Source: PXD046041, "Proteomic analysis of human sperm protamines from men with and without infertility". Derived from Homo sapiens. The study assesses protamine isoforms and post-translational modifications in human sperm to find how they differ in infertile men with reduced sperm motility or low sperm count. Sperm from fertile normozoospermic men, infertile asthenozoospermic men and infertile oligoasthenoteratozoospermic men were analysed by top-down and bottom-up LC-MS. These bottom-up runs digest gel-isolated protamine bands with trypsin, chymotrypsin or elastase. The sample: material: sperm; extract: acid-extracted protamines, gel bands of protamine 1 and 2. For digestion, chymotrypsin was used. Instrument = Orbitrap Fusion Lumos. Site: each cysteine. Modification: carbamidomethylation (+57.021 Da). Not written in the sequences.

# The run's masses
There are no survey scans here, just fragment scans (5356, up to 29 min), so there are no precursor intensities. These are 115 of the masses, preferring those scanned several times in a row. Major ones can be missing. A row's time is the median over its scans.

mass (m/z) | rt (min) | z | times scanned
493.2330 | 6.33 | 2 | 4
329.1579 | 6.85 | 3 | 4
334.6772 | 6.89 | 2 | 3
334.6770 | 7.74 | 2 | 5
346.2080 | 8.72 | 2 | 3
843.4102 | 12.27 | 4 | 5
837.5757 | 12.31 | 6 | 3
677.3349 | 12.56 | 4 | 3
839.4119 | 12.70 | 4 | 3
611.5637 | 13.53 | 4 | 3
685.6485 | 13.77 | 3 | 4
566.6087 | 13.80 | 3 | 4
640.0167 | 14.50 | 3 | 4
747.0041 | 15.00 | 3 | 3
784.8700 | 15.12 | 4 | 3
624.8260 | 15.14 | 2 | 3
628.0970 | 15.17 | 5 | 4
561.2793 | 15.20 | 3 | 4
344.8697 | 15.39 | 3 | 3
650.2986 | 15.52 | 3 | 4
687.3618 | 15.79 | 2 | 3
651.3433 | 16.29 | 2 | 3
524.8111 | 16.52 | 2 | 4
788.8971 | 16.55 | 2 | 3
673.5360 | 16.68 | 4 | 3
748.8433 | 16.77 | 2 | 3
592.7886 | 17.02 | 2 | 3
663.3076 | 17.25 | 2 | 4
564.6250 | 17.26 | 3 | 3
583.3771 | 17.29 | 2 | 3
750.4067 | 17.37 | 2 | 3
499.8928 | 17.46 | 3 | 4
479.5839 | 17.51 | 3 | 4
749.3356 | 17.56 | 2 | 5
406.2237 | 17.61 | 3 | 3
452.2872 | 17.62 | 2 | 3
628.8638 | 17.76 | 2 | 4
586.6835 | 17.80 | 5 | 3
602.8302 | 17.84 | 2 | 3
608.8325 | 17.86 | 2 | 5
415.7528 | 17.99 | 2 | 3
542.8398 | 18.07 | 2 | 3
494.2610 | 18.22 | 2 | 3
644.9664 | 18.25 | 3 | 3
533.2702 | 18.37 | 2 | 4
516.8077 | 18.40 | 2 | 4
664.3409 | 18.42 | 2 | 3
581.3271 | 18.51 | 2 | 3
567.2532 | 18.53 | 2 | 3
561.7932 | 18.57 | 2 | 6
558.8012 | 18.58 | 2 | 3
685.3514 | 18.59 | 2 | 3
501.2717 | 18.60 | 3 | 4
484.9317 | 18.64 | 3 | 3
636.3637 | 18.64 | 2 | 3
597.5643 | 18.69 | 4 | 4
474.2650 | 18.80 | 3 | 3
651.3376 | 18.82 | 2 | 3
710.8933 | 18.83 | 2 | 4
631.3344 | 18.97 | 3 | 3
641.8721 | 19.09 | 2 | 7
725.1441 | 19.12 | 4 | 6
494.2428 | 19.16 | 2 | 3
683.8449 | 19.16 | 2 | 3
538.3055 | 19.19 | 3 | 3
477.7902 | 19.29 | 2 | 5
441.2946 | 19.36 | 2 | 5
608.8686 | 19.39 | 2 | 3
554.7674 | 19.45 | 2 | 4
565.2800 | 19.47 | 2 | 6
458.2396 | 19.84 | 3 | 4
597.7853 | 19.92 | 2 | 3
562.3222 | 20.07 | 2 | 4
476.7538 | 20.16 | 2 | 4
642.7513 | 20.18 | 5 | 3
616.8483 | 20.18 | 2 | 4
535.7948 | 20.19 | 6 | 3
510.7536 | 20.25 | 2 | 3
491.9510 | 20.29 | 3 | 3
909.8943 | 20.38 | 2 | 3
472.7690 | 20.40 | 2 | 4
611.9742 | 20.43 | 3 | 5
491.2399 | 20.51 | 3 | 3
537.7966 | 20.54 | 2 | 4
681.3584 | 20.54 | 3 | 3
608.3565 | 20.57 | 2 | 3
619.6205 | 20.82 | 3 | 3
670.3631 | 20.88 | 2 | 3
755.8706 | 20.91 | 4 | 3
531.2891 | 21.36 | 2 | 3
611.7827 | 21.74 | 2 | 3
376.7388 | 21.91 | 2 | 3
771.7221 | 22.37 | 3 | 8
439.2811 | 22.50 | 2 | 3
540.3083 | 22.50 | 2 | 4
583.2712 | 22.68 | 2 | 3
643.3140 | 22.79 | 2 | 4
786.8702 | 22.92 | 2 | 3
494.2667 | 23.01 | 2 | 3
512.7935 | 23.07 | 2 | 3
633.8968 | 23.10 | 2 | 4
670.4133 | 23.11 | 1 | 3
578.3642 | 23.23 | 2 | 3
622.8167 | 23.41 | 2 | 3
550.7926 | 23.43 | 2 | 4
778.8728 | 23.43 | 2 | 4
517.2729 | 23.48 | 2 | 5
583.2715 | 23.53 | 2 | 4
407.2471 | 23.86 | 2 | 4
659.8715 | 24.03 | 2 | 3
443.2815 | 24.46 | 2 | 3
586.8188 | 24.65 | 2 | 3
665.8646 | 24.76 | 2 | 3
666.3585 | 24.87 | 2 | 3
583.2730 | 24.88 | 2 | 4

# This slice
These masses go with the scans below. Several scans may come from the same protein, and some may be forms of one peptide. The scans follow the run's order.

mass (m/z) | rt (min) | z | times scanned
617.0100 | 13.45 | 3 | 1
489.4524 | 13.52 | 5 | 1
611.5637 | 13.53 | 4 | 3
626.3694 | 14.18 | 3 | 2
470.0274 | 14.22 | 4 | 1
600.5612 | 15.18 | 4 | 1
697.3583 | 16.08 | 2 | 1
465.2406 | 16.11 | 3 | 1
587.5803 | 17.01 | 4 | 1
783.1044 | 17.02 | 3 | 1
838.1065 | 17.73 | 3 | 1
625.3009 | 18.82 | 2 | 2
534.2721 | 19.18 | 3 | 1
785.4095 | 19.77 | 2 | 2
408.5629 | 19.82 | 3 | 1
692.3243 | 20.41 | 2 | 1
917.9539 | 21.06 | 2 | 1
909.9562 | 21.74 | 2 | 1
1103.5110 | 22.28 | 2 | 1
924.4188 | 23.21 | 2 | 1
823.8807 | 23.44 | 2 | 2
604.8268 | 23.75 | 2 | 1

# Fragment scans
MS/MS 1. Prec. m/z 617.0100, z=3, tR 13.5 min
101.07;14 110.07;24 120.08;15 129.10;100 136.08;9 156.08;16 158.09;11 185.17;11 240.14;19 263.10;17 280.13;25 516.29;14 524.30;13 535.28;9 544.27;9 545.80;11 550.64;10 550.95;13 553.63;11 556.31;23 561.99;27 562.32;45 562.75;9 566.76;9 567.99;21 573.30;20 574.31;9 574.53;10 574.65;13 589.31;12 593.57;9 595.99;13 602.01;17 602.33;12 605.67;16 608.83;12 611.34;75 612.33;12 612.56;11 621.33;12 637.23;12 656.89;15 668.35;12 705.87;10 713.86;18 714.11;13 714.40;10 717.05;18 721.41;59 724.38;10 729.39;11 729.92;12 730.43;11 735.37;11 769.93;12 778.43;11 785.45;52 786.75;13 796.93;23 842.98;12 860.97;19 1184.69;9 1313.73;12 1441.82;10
Fragment annotation: 120.08 = imm. F, 129.10 = b2++, 263.10 = y2-NH3, 280.13 = y2, 574.31 = y14+++, 574.65 = y14+++ iso1, 611.34 = parent-NH3+++, 656.89 = b11++, 668.35 = y11++, 721.41 = b12++, 785.45 = b13++, 796.93 = y13++, 860.97 = y14++, 1441.82 = b12
Match: KKEKARVITEEEKNF
Estimated confidence: highly likely, 90%
From: Large ribosomal subunit protein eL13 (RPL13, P26373)

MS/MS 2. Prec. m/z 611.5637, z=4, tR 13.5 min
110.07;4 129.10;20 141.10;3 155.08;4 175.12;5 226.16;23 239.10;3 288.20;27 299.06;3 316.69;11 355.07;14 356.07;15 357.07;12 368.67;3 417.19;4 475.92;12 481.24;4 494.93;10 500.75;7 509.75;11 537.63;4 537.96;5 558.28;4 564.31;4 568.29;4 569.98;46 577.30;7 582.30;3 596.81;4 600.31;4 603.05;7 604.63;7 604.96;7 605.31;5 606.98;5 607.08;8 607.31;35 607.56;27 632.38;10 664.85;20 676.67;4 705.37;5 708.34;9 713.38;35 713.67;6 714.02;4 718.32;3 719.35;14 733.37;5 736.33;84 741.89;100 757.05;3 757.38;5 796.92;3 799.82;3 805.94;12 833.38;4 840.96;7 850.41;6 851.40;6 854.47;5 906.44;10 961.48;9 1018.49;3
Fragment annotation: 155.08 = internal-GP, 175.12 = y1, 226.16 = internal-PK, 288.20 = y2, 316.69 = y5++, 368.67 = b6++, 417.19 = b7++, 475.92 = y12+++, 481.24 = b8++, 494.93 = y13+++, 500.75 = b9-H2O++, 509.75 = b9++, 537.63 = y14+++, 537.96 = y14+++ iso1, 558.28 = b10++, 569.98 = y15+++, 582.30 = internal-PARQE, 604.63 = b16+++, 607.31 = parent-NH3++++, 607.56 = parent-NH3++++ iso1, 632.38 = y5, 664.85 = y11++, 713.38 = y12++, 718.32 = b6-H2O, 719.35 = b19+++, 733.37 = y13-NH3++, 736.33 = b6, 741.89 = y13++, 757.05 = b20+++, 757.38 = b20+++ iso1, 796.92 = y14-H2O++, 805.94 = y14++, 833.38 = b7, 854.47 = y15++, 906.44 = b16++, 961.48 = b8, 1018.49 = b9
Match: SSRFEEPKGPPARQEDSKELR
Estimated confidence: highly likely, 90%
From: Protein chibby homolog 2 (CBY2, Q8NA61)

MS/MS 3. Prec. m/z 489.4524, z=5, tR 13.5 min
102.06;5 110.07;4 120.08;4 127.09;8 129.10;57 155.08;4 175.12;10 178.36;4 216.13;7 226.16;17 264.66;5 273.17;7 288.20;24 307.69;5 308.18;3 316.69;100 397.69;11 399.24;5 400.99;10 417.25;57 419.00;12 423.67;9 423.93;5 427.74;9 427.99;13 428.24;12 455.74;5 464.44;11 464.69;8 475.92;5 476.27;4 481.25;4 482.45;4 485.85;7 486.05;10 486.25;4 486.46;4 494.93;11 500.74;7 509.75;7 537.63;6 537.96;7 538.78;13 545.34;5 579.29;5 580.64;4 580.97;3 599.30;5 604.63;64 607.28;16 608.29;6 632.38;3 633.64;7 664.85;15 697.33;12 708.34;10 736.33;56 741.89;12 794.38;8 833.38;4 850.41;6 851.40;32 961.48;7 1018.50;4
The same neutral mass as scan 2, at another charge and at about the same time. The peaks in common include scan 2's y2, y5, y5++, y11++, y12+++, y13++, y13+++ and y14+++.
Fragment annotation: 102.06 = imm. E, 120.08 = imm. F, 127.09 = internal-GP-CO, 155.08 = internal-GP, 175.12 = y1, 216.13 = internal-SK, 226.16 = internal-PK, 264.66 = y4-NH3++, 273.17 = y4++, 288.20 = y2, 307.69 = y5-H2O++, 308.18 = y5-NH3++, 316.69 = y5++, 399.24 = y3-H2O, 417.25 = y3, 475.92 = y12+++, 481.25 = b8++, 485.85 = parent-H2O^5, 486.05 = parent-NH3^5, 486.25 = parent-NH3^5 iso1, 486.46 = parent-NH3^5 iso2, 494.93 = y13+++, 500.74 = b9-H2O++, 509.75 = b9++, 537.63 = y14+++, 537.96 = y14+++ iso1, 545.34 = y4, 579.29 = a5, 604.63 = b16+++, 607.28 = b5, 632.38 = y5, 633.64 = b17+++, 664.85 = y11++, 697.33 = internal-PARQED, 708.34 = a6, 736.33 = b6, 741.89 = y13++, 833.38 = b7, 961.48 = b8, 1018.50 = b9
Match: SSRFEEPKGPPARQEDSKELR
Estimated confidence: almost certain, 99%
From: Protein chibby homolog 2 (CBY2, Q8NA61)

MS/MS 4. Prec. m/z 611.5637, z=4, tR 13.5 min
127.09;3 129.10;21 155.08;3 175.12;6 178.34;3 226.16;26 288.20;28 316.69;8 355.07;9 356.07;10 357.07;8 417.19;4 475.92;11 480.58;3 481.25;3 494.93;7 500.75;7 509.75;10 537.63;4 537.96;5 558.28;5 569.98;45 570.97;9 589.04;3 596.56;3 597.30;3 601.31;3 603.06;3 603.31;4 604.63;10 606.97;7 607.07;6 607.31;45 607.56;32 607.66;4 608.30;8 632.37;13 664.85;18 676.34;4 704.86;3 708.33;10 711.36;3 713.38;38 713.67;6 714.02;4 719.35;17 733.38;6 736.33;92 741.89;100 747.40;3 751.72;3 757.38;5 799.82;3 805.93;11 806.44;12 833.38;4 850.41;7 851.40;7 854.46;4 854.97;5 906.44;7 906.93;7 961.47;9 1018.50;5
Same precursor as scan 2 and at about the same time. The peaks in common include that scan's y12++, y12+++, y13++, y13+++, y14++, y14+++, y15++ and y15+++.
Fragment annotation: 127.09 = internal-GP-CO, 155.08 = internal-GP, 175.12 = y1, 226.16 = internal-PK, 288.20 = y2, 316.69 = y5++, 417.19 = b7++, 475.92 = y12+++, 480.58 = b13+++, 481.25 = b8++, 494.93 = y13+++, 500.75 = b9-H2O++, 509.75 = b9++, 537.63 = y14+++, 537.96 = y14+++ iso1, 558.28 = b10++, 569.98 = y15+++, 604.63 = b16+++, 607.07 = parent-H2O++++, 607.31 = parent-NH3++++, 607.56 = parent-NH3++++ iso1, 632.37 = y5, 664.85 = y11++, 676.34 = b18+++, 704.86 = y12-NH3++, 708.33 = a6, 711.36 = b13-H2O++, 713.38 = y12++, 719.35 = b19+++, 733.38 = y13-NH3++, 736.33 = b6, 741.89 = y13++, 747.40 = y6, 805.93 = y14++, 806.44 = y14++ iso1, 833.38 = b7, 854.46 = y15++, 854.97 = y15++ iso1, 906.44 = b16++, 961.47 = b8, 1018.50 = b9
Match: SSRFEEPKGPPARQEDSKELR
Estimated confidence: almost certain, 99%
From: Protein chibby homolog 2 (CBY2, Q8NA61)

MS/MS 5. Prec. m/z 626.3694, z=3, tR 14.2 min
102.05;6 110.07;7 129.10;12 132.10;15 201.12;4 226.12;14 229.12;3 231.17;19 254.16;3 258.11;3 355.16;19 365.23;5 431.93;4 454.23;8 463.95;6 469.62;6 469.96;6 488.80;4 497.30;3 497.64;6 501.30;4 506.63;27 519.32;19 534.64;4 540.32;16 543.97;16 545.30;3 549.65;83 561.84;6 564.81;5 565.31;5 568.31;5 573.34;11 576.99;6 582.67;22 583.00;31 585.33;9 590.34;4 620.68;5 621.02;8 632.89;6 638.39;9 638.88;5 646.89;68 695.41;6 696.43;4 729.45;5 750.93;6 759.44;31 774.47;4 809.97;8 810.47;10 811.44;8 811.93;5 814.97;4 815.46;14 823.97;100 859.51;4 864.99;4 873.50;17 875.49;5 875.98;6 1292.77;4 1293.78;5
Fragment annotation: 102.05 = imm. E, 110.07 = imm. H, 132.10 = y1, 201.12 = internal-EV-CO, 226.12 = internal-PQ, 229.12 = internal-EV, 231.17 = y2, 254.16 = b2, 258.11 = internal-QE, 355.16 = internal-PQE, 365.23 = b6++, 454.23 = internal-PQEV, 488.80 = b8-H2O++, 501.30 = b4-H2O, 519.32 = b4, 561.84 = b9++, 585.33 = y5, 590.34 = b10++, 646.89 = b11++, 695.41 = b12++, 729.45 = b6, 750.93 = b13-NH3++, 759.44 = b13++, 814.97 = b14-H2O++, 815.46 = b14-NH3++, 823.97 = b14++, 864.99 = b15-NH3++, 873.50 = b15++, 1292.77 = b11
Match: RPKHPIKHQGLPQEVL
Estimated confidence: almost certain, 99%
From: Alpha-S1-casein (CSN1S1, P02662, Bos taurus), a common contaminant

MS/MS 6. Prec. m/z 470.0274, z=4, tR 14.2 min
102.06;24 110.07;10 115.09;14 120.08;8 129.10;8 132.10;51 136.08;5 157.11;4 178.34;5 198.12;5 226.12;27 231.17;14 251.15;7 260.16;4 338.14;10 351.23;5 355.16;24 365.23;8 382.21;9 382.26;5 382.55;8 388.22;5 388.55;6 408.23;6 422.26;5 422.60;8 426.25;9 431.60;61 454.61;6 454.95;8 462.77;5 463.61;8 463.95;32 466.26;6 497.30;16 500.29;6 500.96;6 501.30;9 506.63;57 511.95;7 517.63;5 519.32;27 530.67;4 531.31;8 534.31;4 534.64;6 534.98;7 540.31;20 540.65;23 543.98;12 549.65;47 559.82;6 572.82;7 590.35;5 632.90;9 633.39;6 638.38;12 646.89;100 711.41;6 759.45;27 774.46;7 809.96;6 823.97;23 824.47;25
Same neutral mass as scan 5, at another charge and at about the same time. The peaks in common include scan 5's b4, b6++, b10++, b11++, b13++, b14++, y1 and y2.
Fragment annotation: 102.06 = imm. E, 110.07 = imm. H, 132.10 = y1, 198.12 = internal-PQ-CO, 226.12 = internal-PQ, 231.17 = y2, 251.15 = b4-H2O++, 260.16 = b4++, 355.16 = internal-PQE, 365.23 = b6++, 382.26 = b3, 431.60 = b11+++, 463.95 = b12+++, 501.30 = b4-H2O, 506.63 = b13+++, 519.32 = b4, 549.65 = b14+++, 590.35 = b10++, 638.38 = b11-NH3++, 646.89 = b11++, 759.45 = b13++, 823.97 = b14++, 824.47 = b14++ iso1
Match: RPKHPIKHQGLPQEVL
Estimated confidence: almost certain, 99%
From: Alpha-S1-casein (CSN1S1, P02662, Bos taurus), a common contaminant

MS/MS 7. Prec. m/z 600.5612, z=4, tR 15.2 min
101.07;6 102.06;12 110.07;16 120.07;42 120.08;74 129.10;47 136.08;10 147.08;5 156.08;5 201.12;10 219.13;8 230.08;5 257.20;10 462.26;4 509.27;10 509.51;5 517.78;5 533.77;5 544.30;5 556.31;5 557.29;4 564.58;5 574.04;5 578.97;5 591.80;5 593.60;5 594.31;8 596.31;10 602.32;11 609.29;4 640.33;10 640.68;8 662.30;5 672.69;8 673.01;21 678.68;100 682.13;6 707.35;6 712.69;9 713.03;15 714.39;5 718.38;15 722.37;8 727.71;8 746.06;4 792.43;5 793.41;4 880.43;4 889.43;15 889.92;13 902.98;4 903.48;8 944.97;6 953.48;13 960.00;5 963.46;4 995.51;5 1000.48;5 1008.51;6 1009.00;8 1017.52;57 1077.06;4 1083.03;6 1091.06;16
Fragment annotation: 102.06 = y1-H2O, 120.07 = y1, 120.08 = imm. F, 129.10 = b2++, 136.08 = imm. Y, 201.12 = y2-H2O, 219.13 = y2, 230.08 = internal-ND, 257.20 = b2, 509.27 = b8-NH3++, 517.78 = b8++, 596.31 = parent-NH3++++, 602.32 = b15+++, 640.33 = b16+++, 678.68 = b17+++, 727.71 = b18+++, 792.43 = b6, 902.98 = b15++, 903.48 = b15++ iso1, 960.00 = b16++, 1008.51 = b17-H2O++, 1009.00 = b17-NH3++, 1017.52 = b17++, 1091.06 = b18++
Match: KKKYEDEINKRTAAENDFVT
Estimated confidence: highly likely, 90%
From: Keratin, type II cytoskeletal 2 epidermal (KRT2, P35908) (or a close relative), a common contaminant

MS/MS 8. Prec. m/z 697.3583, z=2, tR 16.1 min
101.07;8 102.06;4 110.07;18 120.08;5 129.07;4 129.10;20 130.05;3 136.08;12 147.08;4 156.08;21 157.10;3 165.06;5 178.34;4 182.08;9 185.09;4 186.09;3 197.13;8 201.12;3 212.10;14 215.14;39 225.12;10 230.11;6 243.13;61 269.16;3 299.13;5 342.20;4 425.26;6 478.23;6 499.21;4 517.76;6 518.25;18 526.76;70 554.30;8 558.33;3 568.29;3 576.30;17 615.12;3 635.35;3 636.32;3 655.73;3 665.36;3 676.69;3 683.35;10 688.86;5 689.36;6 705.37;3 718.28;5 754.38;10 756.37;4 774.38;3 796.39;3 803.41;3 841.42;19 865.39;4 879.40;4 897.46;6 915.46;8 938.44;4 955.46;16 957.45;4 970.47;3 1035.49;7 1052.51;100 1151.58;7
Fragment annotation: 102.06 = a1, 110.07 = imm. H, 156.08 = y1, 197.13 = internal-VP, 212.10 = internal-PN, 215.14 = a2, 225.12 = b2-H2O, 243.13 = b2, 269.16 = y2, 299.13 = internal-PNS, 342.20 = b3, 425.26 = y3, 478.23 = y8++, 499.21 = internal-PNSAE, 517.76 = y9-H2O++, 518.25 = y9-NH3++, 526.76 = y9++, 554.30 = y4, 576.30 = y10++, 683.35 = y5, 754.38 = y6, 841.42 = y7, 938.44 = y8-NH3, 955.46 = y8, 1035.49 = y9-NH3, 1052.51 = y9, 1151.58 = y10
Match: EIVPNSAEERLH
Estimated confidence: almost certain, 99%
From: Alpha-S1-casein (CSN1S1, P02662, Bos taurus), a common contaminant

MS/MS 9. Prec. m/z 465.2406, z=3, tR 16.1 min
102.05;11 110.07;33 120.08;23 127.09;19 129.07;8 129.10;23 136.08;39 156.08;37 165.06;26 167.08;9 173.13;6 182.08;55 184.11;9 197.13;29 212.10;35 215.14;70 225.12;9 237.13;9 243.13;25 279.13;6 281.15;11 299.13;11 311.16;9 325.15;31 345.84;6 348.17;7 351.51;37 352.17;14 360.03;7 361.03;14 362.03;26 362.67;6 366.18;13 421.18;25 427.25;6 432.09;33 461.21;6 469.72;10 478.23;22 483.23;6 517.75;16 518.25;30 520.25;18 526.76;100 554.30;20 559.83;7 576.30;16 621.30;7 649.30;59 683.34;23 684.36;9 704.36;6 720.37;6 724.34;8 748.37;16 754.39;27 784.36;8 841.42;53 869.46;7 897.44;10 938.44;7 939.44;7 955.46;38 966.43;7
The same neutral mass as scan 8, at another charge and at about the same time. Shared peaks include scan 8's y4, y5, y6, y7, y8, y8++, y9++ and y10++.
Fragment annotation: 102.05 = a1, 110.07 = imm. H, 156.08 = y1, 184.11 = internal-PN-CO, 197.13 = internal-VP, 212.10 = internal-PN, 215.14 = a2, 225.12 = b2-H2O, 243.13 = b2, 299.13 = internal-PNS, 351.51 = y9+++, 469.72 = y8-NH3++, 478.23 = y8++, 517.75 = y9-H2O++, 518.25 = y9-NH3++, 526.76 = y9++, 554.30 = y4, 576.30 = y10++, 683.34 = y5, 754.39 = y6, 841.42 = y7, 938.44 = y8-NH3, 939.44 = y8-NH3 iso1, 955.46 = y8
Match: EIVPNSAEERLH
Estimated confidence: almost certain, 99%
From: Alpha-S1-casein (CSN1S1, P02662, Bos taurus), a common contaminant

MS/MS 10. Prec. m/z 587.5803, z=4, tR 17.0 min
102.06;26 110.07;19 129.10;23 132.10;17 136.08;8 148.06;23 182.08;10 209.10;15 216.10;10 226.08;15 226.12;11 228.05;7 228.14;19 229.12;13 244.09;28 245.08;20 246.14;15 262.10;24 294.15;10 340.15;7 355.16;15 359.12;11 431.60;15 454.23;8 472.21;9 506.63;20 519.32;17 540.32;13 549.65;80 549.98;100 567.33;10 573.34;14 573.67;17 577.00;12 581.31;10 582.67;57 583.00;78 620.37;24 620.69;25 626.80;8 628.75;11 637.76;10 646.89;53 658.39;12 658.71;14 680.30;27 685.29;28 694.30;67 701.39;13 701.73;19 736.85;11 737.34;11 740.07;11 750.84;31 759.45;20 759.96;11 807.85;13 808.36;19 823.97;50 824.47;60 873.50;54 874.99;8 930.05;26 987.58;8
Relative to scan 5, the neutral mass is about 470.21 Da heavier. The peaks in common include scan 5's b4, b11++, b13++, b14++, b15++ and y1. Shifted by that mass: that scan's y2 to 701.39 (y6 here).
Fragment annotation: 102.06 = imm. E, 110.07 = imm. H, 132.10 = y1, 228.14 = y2-H2O, 229.12 = y2-NH3, 246.14 = y2, 355.16 = internal-PQE, 431.60 = b11+++, 454.23 = internal-PQEV, 472.21 = y4-NH3, 506.63 = b13+++, 519.32 = b4, 549.65 = b14+++, 549.98 = b14+++ iso1, 582.67 = b15+++, 583.00 = b15+++ iso1, 620.37 = b16+++, 646.89 = b11++, 658.39 = b17+++, 701.39 = y6, 759.45 = b13++, 823.97 = b14++, 824.47 = b14++ iso1, 873.50 = b15++, 930.05 = b16++
Match: RPKHPIKHQGLPQEVLNENL
Estimated confidence: highly likely, 90%
From: Alpha-S1-casein (CSN1S1, P02662, Bos taurus), a common contaminant

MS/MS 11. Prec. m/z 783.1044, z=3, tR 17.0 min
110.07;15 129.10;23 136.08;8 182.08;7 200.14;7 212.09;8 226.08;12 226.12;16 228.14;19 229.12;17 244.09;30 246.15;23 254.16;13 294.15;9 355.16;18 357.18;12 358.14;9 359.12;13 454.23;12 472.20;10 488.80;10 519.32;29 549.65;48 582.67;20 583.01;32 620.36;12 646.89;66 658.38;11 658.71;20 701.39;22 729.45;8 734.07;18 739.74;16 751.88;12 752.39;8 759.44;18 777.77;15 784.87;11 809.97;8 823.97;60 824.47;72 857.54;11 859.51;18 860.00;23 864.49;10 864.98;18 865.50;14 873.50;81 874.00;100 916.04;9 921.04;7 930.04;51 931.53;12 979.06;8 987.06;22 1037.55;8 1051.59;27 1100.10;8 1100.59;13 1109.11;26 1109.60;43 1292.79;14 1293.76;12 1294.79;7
Same neutral mass as scan 10, at another charge and at about the same time. The peaks in common include scan 10's b4, b11++, b13++, b14++, b15++, b16++, y2 and y6.
Fragment annotation: 110.07 = imm. H, 226.08 = internal-NE-H2O, 226.12 = internal-PQ, 228.14 = y2-H2O, 229.12 = y2-NH3, 244.09 = internal-NE, 246.15 = y2, 254.16 = b2, 355.16 = internal-PQE, 357.18 = y3-H2O, 358.14 = internal-NEN, 454.23 = internal-PQEV, 472.20 = y4-NH3, 488.80 = b8-H2O++, 519.32 = b4, 646.89 = b11++, 701.39 = y6, 729.45 = b6, 759.44 = b13++, 823.97 = b14++, 824.47 = b14++ iso1, 857.54 = b7, 864.49 = b15-H2O++, 864.98 = b15-NH3++, 873.50 = b15++, 874.00 = b15++ iso1, 921.04 = b16-H2O++, 930.04 = b16++, 987.06 = b17++, 1051.59 = b18++, 1100.10 = b19-NH3++, 1100.59 = b19-NH3++ iso1
Match: RPKHPIKHQGLPQEVLNENL
Estimated confidence: almost certain, 99%
From: Alpha-S1-casein (CSN1S1, P02662, Bos taurus), a common contaminant

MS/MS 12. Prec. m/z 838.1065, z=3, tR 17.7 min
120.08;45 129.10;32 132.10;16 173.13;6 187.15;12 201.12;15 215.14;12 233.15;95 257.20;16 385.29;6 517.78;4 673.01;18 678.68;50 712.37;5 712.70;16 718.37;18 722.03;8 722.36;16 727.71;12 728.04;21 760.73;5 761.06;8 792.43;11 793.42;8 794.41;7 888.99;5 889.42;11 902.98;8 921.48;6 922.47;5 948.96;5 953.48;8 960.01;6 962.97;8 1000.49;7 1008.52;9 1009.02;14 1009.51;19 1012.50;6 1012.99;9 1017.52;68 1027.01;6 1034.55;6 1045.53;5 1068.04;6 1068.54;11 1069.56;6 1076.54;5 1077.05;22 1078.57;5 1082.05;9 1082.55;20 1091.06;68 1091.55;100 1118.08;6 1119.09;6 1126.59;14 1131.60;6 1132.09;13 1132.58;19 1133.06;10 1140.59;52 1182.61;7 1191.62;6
Compared with scan 7, this peptide measures about 113.08 Da heavier. Shared peaks include that scan's b2, b2++, b6, b8++, b15++, b16++, b17++ and b18++. Shifted by that mass: scan 7's y1 to 233.15 (y2 here).
Fragment annotation: 120.08 = imm. F, 129.10 = b2++, 132.10 = y1, 173.13 = internal-VT-CO, 201.12 = internal-VT, 215.14 = y2-H2O, 233.15 = y2, 257.20 = b2, 385.29 = b3, 517.78 = b8++, 792.43 = b6, 902.98 = b15++, 921.48 = b7, 960.01 = b16++, 1008.52 = b17-H2O++, 1009.02 = b17-H2O++ iso1, 1009.51 = b17-H2O++ iso2, 1017.52 = b17++, 1034.55 = b8, 1082.05 = b18-H2O++, 1082.55 = b18-NH3++, 1091.06 = b18++, 1091.55 = b18++ iso1, 1140.59 = b19++
Match: KKKYEDEINKRTAAENDFVTL
Estimated confidence: almost certain, 99%
From: Keratin, type II cytoskeletal 2 epidermal (KRT2, P35908) (or a close relative), a common contaminant

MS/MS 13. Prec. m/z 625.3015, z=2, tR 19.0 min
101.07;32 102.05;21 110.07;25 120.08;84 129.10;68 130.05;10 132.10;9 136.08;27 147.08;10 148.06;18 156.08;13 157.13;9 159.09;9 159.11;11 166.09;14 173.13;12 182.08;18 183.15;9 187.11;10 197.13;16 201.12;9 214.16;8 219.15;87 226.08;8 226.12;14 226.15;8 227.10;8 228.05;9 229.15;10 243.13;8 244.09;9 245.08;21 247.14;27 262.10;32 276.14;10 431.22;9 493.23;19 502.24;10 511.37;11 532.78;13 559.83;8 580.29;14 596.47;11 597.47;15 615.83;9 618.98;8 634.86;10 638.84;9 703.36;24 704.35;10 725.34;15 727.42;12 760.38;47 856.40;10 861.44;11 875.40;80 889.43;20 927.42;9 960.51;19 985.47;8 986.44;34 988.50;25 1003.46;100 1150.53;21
Fragment annotation: 101.07 = imm. Q, 102.05 = imm. E, 120.08 = imm. F, 130.05 = y1-H2O, 148.06 = y1, 159.09 = imm. W, 219.15 = a2, 244.09 = y2-H2O, 245.08 = y2-NH3, 247.14 = b2, 262.10 = y2, 276.14 = internal-FQ, 493.23 = y8-H2O++, 502.24 = y8++, 703.36 = b6, 760.38 = y6, 861.44 = a7, 875.40 = y7, 889.43 = b7, 960.51 = a8, 985.47 = y8-H2O, 986.44 = y8-NH3, 988.50 = b8, 1003.46 = y8, 1150.53 = y9
Match: VFQDGRWVNE
Estimated confidence: almost certain, 99%
From: Protein chibby homolog 2 (CBY2, Q8NA61)

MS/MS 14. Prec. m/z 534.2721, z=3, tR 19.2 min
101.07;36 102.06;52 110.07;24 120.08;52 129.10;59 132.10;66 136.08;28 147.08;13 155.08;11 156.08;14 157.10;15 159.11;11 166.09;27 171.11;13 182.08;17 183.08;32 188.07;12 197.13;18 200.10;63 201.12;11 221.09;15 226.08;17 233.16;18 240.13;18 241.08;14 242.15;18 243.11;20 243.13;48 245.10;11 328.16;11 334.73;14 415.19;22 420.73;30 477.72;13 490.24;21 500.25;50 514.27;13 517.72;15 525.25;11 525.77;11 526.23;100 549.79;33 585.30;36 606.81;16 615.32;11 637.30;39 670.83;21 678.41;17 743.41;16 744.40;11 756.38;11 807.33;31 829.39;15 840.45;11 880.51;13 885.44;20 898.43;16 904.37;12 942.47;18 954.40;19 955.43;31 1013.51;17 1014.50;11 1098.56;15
Fragment annotation: 101.07 = imm. Q, 102.06 = imm. E, 132.10 = y1, 183.08 = b2-NH3, 200.10 = b2, 243.13 = y2-H2O, 328.16 = b3, 415.19 = b7++, 500.25 = b9++, 514.27 = internal-PM(ox)IGV, 549.79 = b10++, 585.30 = b5, 606.81 = b11++, 670.83 = b12++, 756.38 = y13-H2O++, 829.39 = b7, 942.47 = b8, 1098.56 = b10
Match: AQQKEPM(ox)IGVNQEL
Estimated confidence: highly likely, 95%
From: Alpha-S1-casein (CSN1S1, P02662, Bos taurus), a common contaminant

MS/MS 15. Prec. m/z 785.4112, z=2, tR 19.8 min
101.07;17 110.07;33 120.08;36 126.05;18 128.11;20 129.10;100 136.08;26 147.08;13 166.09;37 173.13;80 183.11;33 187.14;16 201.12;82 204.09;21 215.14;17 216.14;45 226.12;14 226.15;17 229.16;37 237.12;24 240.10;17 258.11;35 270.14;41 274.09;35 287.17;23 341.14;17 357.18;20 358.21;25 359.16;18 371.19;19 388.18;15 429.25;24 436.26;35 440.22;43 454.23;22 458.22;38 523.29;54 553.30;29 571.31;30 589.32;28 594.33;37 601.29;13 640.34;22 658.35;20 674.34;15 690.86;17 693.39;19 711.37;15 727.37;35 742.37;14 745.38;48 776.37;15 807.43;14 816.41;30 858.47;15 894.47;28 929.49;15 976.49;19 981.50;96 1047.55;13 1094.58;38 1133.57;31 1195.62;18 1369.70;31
Fragment annotation: 120.08 = imm. F, 166.09 = y1, 173.13 = a2, 183.11 = b2-H2O, 187.14 = internal-TI-CO, 201.12 = b2, 215.14 = internal-TI, 216.14 = internal-SK, 237.12 = y2, 270.14 = b3-H2O, 287.17 = internal-ASK, 357.18 = b4-H2O, 358.21 = internal-ASKA, 388.18 = internal-SSNV, 436.26 = y4, 458.22 = b5-H2O, 523.29 = y5, 571.31 = b6-H2O, 589.32 = b6, 594.33 = y6, 658.35 = b7-H2O, 693.39 = y7, 727.37 = y15-NH3++, 745.38 = b8-H2O, 807.43 = y8, 894.47 = y9, 976.49 = b10, 981.50 = y10, 1047.55 = b11, 1094.58 = y11, 1195.62 = y12, 1369.70 = y14
Match: VTSSTISSNVASKAAF
Estimated confidence: almost certain, 99%
From: Keratin, type II cytoskeletal 2 epidermal (KRT2, P35908) (or a close relative), a common contaminant

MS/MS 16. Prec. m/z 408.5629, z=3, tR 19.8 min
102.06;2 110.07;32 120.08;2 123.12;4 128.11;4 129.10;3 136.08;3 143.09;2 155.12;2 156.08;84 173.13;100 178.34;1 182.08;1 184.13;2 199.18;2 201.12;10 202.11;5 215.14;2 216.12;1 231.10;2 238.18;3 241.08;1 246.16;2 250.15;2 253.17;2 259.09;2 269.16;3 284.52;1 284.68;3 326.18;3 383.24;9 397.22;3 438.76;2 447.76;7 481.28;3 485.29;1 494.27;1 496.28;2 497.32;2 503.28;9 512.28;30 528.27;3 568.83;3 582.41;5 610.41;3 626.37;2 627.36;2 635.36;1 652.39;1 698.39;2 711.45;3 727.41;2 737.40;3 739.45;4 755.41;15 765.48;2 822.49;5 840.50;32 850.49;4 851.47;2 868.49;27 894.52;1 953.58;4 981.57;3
Fragment annotation: 102.06 = imm. E, 110.07 = imm. H, 156.08 = y1, 173.13 = a2, 201.12 = b2, 231.10 = internal-EE-CO, 241.08 = internal-EE-H2O, 259.09 = internal-EE, 269.16 = y2, 326.18 = y3, 383.24 = y7++, 397.22 = y4, 438.76 = y8-H2O++, 447.76 = y8++, 496.28 = y5, 503.28 = y9-H2O++, 512.28 = y9++, 568.83 = y10++, 635.36 = y6-NH3, 652.39 = y6, 765.48 = y7, 894.52 = y8
Match: SLEELRVAGIH
Estimated confidence: almost certain, 99%
From: Large ribosomal subunit protein eL13 (RPL13, P26373)

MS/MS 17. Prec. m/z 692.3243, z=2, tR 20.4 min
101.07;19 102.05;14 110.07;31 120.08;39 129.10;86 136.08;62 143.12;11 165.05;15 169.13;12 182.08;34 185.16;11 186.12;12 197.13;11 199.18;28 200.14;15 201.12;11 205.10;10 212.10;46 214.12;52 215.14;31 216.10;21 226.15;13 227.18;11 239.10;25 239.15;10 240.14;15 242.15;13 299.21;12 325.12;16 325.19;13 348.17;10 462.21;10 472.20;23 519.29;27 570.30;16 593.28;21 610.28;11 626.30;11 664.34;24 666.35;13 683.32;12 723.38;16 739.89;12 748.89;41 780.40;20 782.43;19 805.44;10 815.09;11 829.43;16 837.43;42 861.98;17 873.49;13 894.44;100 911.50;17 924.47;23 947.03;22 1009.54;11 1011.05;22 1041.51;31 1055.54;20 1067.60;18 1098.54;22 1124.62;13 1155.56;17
Fragment annotation: 120.08 = imm. F, 201.12 = y2-H2O, 325.12 = b6-H2O, 472.20 = b7-H2O, 519.29 = y5, 626.30 = y15-H2O++, 666.35 = y6, 683.32 = parent-H2O++, 723.38 = y7, 780.40 = y8, 837.43 = y9, 894.44 = y10, 1041.51 = y11, 1098.54 = y12, 1155.56 = y13
Match: GGGGGGFGGGGFGSRSL
Estimated confidence: almost certain, 99%
From: Keratin, type II cytoskeletal 2 epidermal (KRT2, P35908) (or a close relative), a common contaminant

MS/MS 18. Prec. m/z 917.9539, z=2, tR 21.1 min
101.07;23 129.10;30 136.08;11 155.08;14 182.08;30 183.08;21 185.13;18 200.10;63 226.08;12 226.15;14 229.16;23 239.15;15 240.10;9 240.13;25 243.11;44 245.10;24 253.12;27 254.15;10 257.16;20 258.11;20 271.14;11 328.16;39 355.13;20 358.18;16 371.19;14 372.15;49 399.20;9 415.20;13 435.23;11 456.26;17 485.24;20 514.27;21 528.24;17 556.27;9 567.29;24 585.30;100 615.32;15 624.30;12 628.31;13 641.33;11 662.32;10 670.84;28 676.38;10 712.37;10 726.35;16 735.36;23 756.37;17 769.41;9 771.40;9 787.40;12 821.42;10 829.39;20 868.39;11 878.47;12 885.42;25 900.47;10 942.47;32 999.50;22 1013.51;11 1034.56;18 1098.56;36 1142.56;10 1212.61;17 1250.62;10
Compared with scan 14, this peptide measures about 234.10 Da heavier. Shared peaks include scan 14's b2, b3, b5, b7, b8, b10 and b12++.
Fragment annotation: 101.07 = imm. Q, 136.08 = imm. Y, 182.08 = y1, 183.08 = b2-NH3, 185.13 = internal-LA, 200.10 = b2, 240.10 = internal-QE-H2O, 243.11 = internal-NQ, 245.10 = internal-PM(ox), 253.12 = y2, 257.16 = internal-QK, 258.11 = internal-QE, 271.14 = internal-GVN, 328.16 = b3, 358.18 = internal-PM(ox)I, 371.19 = internal-QEL, 372.15 = internal-NQE, 399.20 = internal-GVNQ, 415.20 = internal-PM(ox)IG, 456.26 = b4, 485.24 = internal-NQEL, 514.27 = internal-PM(ox)IGV, 567.29 = b5-H2O, 585.30 = b5, 662.32 = b12-NH3++, 670.84 = b12++, 726.35 = b13-H2O++, 735.36 = b13++, 829.39 = b7, 878.47 = b8-CH4SO, 942.47 = b8, 999.50 = b9, 1034.56 = b10-CH4SO, 1098.56 = b10, 1212.61 = b11, 1250.62 = y11
Match: AQQKEPM(ox)IGVNQELAY
Estimated confidence: highly likely, 95%
From: Alpha-S1-casein (CSN1S1, P02662, Bos taurus), a common contaminant

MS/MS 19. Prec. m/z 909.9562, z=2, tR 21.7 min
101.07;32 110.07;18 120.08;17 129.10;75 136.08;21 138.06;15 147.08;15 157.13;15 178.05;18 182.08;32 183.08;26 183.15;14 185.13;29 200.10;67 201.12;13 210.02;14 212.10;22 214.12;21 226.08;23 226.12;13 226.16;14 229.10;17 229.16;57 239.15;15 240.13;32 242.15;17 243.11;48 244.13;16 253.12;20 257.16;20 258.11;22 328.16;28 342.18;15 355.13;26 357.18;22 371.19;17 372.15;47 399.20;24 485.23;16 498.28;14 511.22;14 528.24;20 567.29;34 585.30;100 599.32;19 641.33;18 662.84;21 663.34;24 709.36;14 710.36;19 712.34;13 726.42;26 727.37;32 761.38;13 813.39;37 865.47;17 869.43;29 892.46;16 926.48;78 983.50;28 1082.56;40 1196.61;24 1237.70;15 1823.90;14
Against scan 18, this peptide measures about 16.00 Da lighter. Recurring here: scan 18's b2, b3, b5, y1 and y2. Shifted by that mass: that scan's b7 to 813.39, b8 to 926.48, b9 to 983.50, b10 to 1082.56, b11 to 1196.61.
Fragment annotation: 101.07 = imm. Q, 136.08 = imm. Y, 182.08 = y1, 183.08 = b2-NH3, 200.10 = b2, 253.12 = y2, 328.16 = b3, 342.18 = internal-PMI, 371.19 = internal-QEL, 372.15 = internal-NQE, 485.23 = internal-NQEL, 498.28 = internal-PMIGV, 567.29 = b5-H2O, 585.30 = b5, 662.84 = b12++, 663.34 = b12++ iso1, 813.39 = b7, 926.48 = b8, 983.50 = b9, 1082.56 = b10, 1196.61 = b11
Match: AQQKEPMIGVNQELAY
Estimated confidence: almost certain, 99%
From: Alpha-S1-casein (CSN1S1, P02662, Bos taurus), a common contaminant

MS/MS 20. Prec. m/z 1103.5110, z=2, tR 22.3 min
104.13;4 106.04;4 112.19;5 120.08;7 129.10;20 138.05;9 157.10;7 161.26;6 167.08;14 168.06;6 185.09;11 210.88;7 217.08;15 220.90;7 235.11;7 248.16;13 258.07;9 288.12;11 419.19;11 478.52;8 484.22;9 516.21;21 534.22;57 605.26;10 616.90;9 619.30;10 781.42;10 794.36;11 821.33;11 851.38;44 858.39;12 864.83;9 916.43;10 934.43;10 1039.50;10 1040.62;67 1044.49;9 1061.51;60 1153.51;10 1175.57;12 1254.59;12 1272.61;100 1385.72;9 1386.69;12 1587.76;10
Fragment annotation: 120.08 = imm. F, 157.10 = internal-PS-CO, 167.08 = internal-PS-H2O, 185.09 = internal-PS, 217.08 = b2, 235.11 = internal-SF, 248.16 = y2, 288.12 = b3, 419.19 = internal-PSFS, 534.22 = internal-PSFSD, 794.36 = y7, 821.33 = b8, 851.38 = y8, 934.43 = b9, 1044.49 = y10-NH3, 1061.51 = y10, 1175.57 = y11, 1254.59 = y12-H2O, 1272.61 = y12, 1385.72 = y13, 1587.76 = y15
Match: TDAPSFSDIPNPIGSENSEKT
Estimated confidence: almost certain, 99%
From: Alpha-S1-casein (CSN1S1, P02662, Bos taurus), a common contaminant

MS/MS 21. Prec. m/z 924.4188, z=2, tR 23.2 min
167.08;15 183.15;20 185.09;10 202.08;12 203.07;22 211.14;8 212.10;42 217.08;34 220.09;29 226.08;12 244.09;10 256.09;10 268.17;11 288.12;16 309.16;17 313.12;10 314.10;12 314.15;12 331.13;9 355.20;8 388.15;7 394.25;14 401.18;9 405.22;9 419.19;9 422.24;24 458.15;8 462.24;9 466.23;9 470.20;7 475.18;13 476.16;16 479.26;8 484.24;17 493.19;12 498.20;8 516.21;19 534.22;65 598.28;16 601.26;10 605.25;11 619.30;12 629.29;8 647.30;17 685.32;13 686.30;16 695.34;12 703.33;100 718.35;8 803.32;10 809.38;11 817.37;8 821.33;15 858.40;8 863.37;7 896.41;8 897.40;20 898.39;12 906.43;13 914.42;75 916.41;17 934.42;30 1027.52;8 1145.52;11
Against scan 20, this peptide measures about 358.18 Da lighter. The peaks in common include scan 20's b2, b3, b8 and b9. Moved by the same mass: scan 20's y8 to 493.19 (y5 here), y10 to 703.33 (y7 here), y11 to 817.37 (y8 here), y12 to 914.42 (y9 here), y13 to 1027.52 (y10 here).
Fragment annotation: 167.08 = internal-PS-H2O, 183.15 = internal-IP-CO, 185.09 = internal-PS, 202.08 = y2-H2O, 203.07 = y2-NH3, 211.14 = internal-IP, 212.10 = internal-PN, 217.08 = b2, 220.09 = y2, 226.08 = internal-EN-H2O, 244.09 = internal-EN, 268.17 = internal-PIG, 288.12 = b3, 309.16 = internal-PNP, 331.13 = y3-H2O, 355.20 = internal-PIGS, 388.15 = internal-GSEN, 419.19 = internal-PSFS, 422.24 = internal-IPNP, 475.18 = y5-H2O, 476.16 = y5-NH3, 479.26 = internal-PNPIG, 484.24 = internal-PIGSE, 493.19 = y5, 534.22 = internal-PSFSD, 598.28 = internal-PIGSEN, 601.26 = b6-H2O, 647.30 = internal-PSFSDI, 685.32 = y7-H2O, 686.30 = y7-NH3, 703.33 = y7, 803.32 = b8-H2O, 817.37 = y8, 821.33 = b8, 896.41 = y9-H2O, 897.40 = y9-NH3, 906.43 = a9, 914.42 = y9, 916.41 = b9-H2O, 934.42 = b9, 1027.52 = y10, 1145.52 = b11
Match: TDAPSFSDIPNPIGSENS
Estimated confidence: highly likely, 90%
From: Alpha-S1-casein (CSN1S1, P02662, Bos taurus), a common contaminant

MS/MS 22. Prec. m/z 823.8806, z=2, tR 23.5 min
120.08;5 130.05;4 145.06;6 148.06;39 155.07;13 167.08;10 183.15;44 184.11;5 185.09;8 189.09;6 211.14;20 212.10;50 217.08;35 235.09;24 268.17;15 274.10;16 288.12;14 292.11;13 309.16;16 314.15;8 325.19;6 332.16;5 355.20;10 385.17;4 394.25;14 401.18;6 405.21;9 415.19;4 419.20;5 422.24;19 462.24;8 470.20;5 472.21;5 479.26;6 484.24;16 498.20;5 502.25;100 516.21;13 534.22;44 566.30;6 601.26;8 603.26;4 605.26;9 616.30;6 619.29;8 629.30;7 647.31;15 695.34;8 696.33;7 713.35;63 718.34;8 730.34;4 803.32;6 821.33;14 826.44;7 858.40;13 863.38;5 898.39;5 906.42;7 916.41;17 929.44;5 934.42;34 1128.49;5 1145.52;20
Relative to scan 21, the neutral mass is about 201.08 Da lighter. Recurring here: scan 21's b2, b3, b8, b9 and b11. Moved by the same mass: scan 21's y5 to 292.11 (y3 here), y7 to 502.25 (y5 here), y8 to 616.30 (y6 here), y9 to 713.35 (y7 here), y10 to 826.44 (y8 here).
Fragment annotation: 120.08 = imm. F, 130.05 = y1-H2O, 145.06 = internal-GS, 148.06 = y1, 167.08 = internal-PS-H2O, 183.15 = internal-IP-CO, 184.11 = internal-PN-CO, 185.09 = internal-PS, 189.09 = a2, 211.14 = internal-IP, 212.10 = internal-PN, 217.08 = b2, 235.09 = y2, 268.17 = internal-PIG, 274.10 = y3-H2O, 288.12 = b3, 292.11 = y3, 309.16 = internal-PNP, 314.15 = internal-PSF-H2O, 325.19 = internal-IPN, 332.16 = internal-PSF, 355.20 = internal-PIGS, 385.17 = b4, 422.24 = internal-IPNP, 479.26 = internal-PNPIG, 484.24 = y5-H2O, 502.25 = y5, 534.22 = internal-PSFSD, 566.30 = internal-PNPIGS, 601.26 = b6-H2O, 616.30 = y6, 647.31 = internal-PSFSDI, 695.34 = y7-H2O, 713.35 = y7, 803.32 = b8-H2O, 821.33 = b8, 826.44 = y8, 906.42 = a9, 916.41 = b9-H2O, 934.42 = b9, 1128.49 = b11-NH3, 1145.52 = b11
Match: TDAPSFSDIPNPIGSE
Estimated confidence: almost certain, 99%
From: Alpha-S1-casein (CSN1S1, P02662, Bos taurus), a common contaminant

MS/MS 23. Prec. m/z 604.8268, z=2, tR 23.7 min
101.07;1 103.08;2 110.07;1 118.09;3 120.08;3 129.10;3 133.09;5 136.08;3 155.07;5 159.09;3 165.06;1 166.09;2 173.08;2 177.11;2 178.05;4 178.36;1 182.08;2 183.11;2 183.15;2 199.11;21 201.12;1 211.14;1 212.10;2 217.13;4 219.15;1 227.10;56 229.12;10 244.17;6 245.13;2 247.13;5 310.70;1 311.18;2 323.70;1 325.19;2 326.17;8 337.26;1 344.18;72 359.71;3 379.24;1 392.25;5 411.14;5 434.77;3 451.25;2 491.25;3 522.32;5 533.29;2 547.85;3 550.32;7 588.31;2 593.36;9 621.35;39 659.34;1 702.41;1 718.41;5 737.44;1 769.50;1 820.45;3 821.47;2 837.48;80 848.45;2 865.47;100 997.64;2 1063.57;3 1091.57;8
Fragment annotation: 118.09 = y1, 120.08 = imm. F, 199.11 = internal-PE-CO, 217.13 = internal-PF-CO, 227.10 = internal-PE, 229.12 = y2-H2O, 245.13 = internal-PF, 247.13 = y2, 311.18 = b5++, 326.17 = y3-H2O, 344.18 = y3, 359.71 = b6++, 451.25 = b3, 491.25 = y4, 522.32 = a4, 533.29 = b4-NH3, 550.32 = b4, 588.31 = y5, 593.36 = a5, 621.35 = b5, 659.34 = y6, 718.41 = b6, 837.48 = a7, 848.45 = b7-NH3, 865.47 = b7, 1063.57 = a9, 1091.57 = b9
Match: RFFVAPFPEV
Estimated confidence: almost certain, 99%
From: Alpha-S1-casein (CSN1S1, P02662, Bos taurus), a common contaminant

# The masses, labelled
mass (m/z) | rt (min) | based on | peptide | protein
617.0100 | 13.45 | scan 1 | KKEKARVITEEEKNF | RPL13
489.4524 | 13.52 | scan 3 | SSRFEEPKGPPARQEDSKELR | CBY2
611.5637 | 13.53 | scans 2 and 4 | SSRFEEPKGPPARQEDSKELR | CBY2
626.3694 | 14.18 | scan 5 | RPKHPIKHQGLPQEVL | CSN1S1 of Bos taurus, a contaminant
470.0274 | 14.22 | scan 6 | RPKHPIKHQGLPQEVL | CSN1S1 of Bos taurus, a contaminant
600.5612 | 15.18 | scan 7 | KKKYEDEINKRTAAENDFVT | KRT2 (or a close relative), a contaminant
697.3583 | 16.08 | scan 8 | EIVPNSAEERLH | CSN1S1 of Bos taurus, a contaminant
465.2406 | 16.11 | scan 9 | EIVPNSAEERLH | CSN1S1 of Bos taurus, a contaminant
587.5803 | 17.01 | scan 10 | RPKHPIKHQGLPQEVLNENL | CSN1S1 of Bos taurus, a contaminant
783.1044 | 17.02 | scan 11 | RPKHPIKHQGLPQEVLNENL | CSN1S1 of Bos taurus, a contaminant
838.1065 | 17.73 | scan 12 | KKKYEDEINKRTAAENDFVTL | KRT2 (or a close relative), a contaminant
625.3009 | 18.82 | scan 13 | VFQDGRWVNE | CBY2
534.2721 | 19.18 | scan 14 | AQQKEPM(ox)IGVNQEL | CSN1S1 of Bos taurus, a contaminant
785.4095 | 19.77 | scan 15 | VTSSTISSNVASKAAF | KRT2 (or a close relative), a contaminant
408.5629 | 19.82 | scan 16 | SLEELRVAGIH | RPL13
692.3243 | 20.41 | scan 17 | GGGGGGFGGGGFGSRSL | KRT2 (or a close relative), a contaminant
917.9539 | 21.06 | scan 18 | AQQKEPM(ox)IGVNQELAY | CSN1S1 of Bos taurus, a contaminant
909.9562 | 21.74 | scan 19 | AQQKEPMIGVNQELAY | CSN1S1 of Bos taurus, a contaminant
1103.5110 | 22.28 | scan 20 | TDAPSFSDIPNPIGSENSEKT | CSN1S1 of Bos taurus, a contaminant
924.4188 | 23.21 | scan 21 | TDAPSFSDIPNPIGSENS | CSN1S1 of Bos taurus, a contaminant
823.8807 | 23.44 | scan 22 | TDAPSFSDIPNPIGSE | CSN1S1 of Bos taurus, a contaminant
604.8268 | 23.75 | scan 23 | RFFVAPFPEV | CSN1S1 of Bos taurus, a contaminant

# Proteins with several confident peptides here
- Scans 1 and 16: 2 peptides of Large ribosomal subunit protein eL13 (RPL13, P26373). These scans cover residues 77-87 and 162-176 of its 211 residues.
- Scans 2, 3, 4 and 13: 2 peptides of Protein chibby homolog 2 (CBY2, Q8NA61). These scans cover residues 129-138 and 305-325 of its 448 residues.
- Scans 5, 6, 8, 9, 10, 11, 14, 18, 19, 20, 21, 22 and 23: 9 peptides of Alpha-S1-casein (CSN1S1, P02662, Bos taurus), a common contaminant. These scans cover residues 16-35, 37-46, 125-136, 144-159 and 189-209 of its 214 residues.
- Scans 7, 12, 15 and 17: 4 peptides of Keratin, type II cytoskeletal 2 epidermal (KRT2, P35908), a common contaminant. These scans cover residues 47-63, 265-285 and 503-518 of its 639 residues.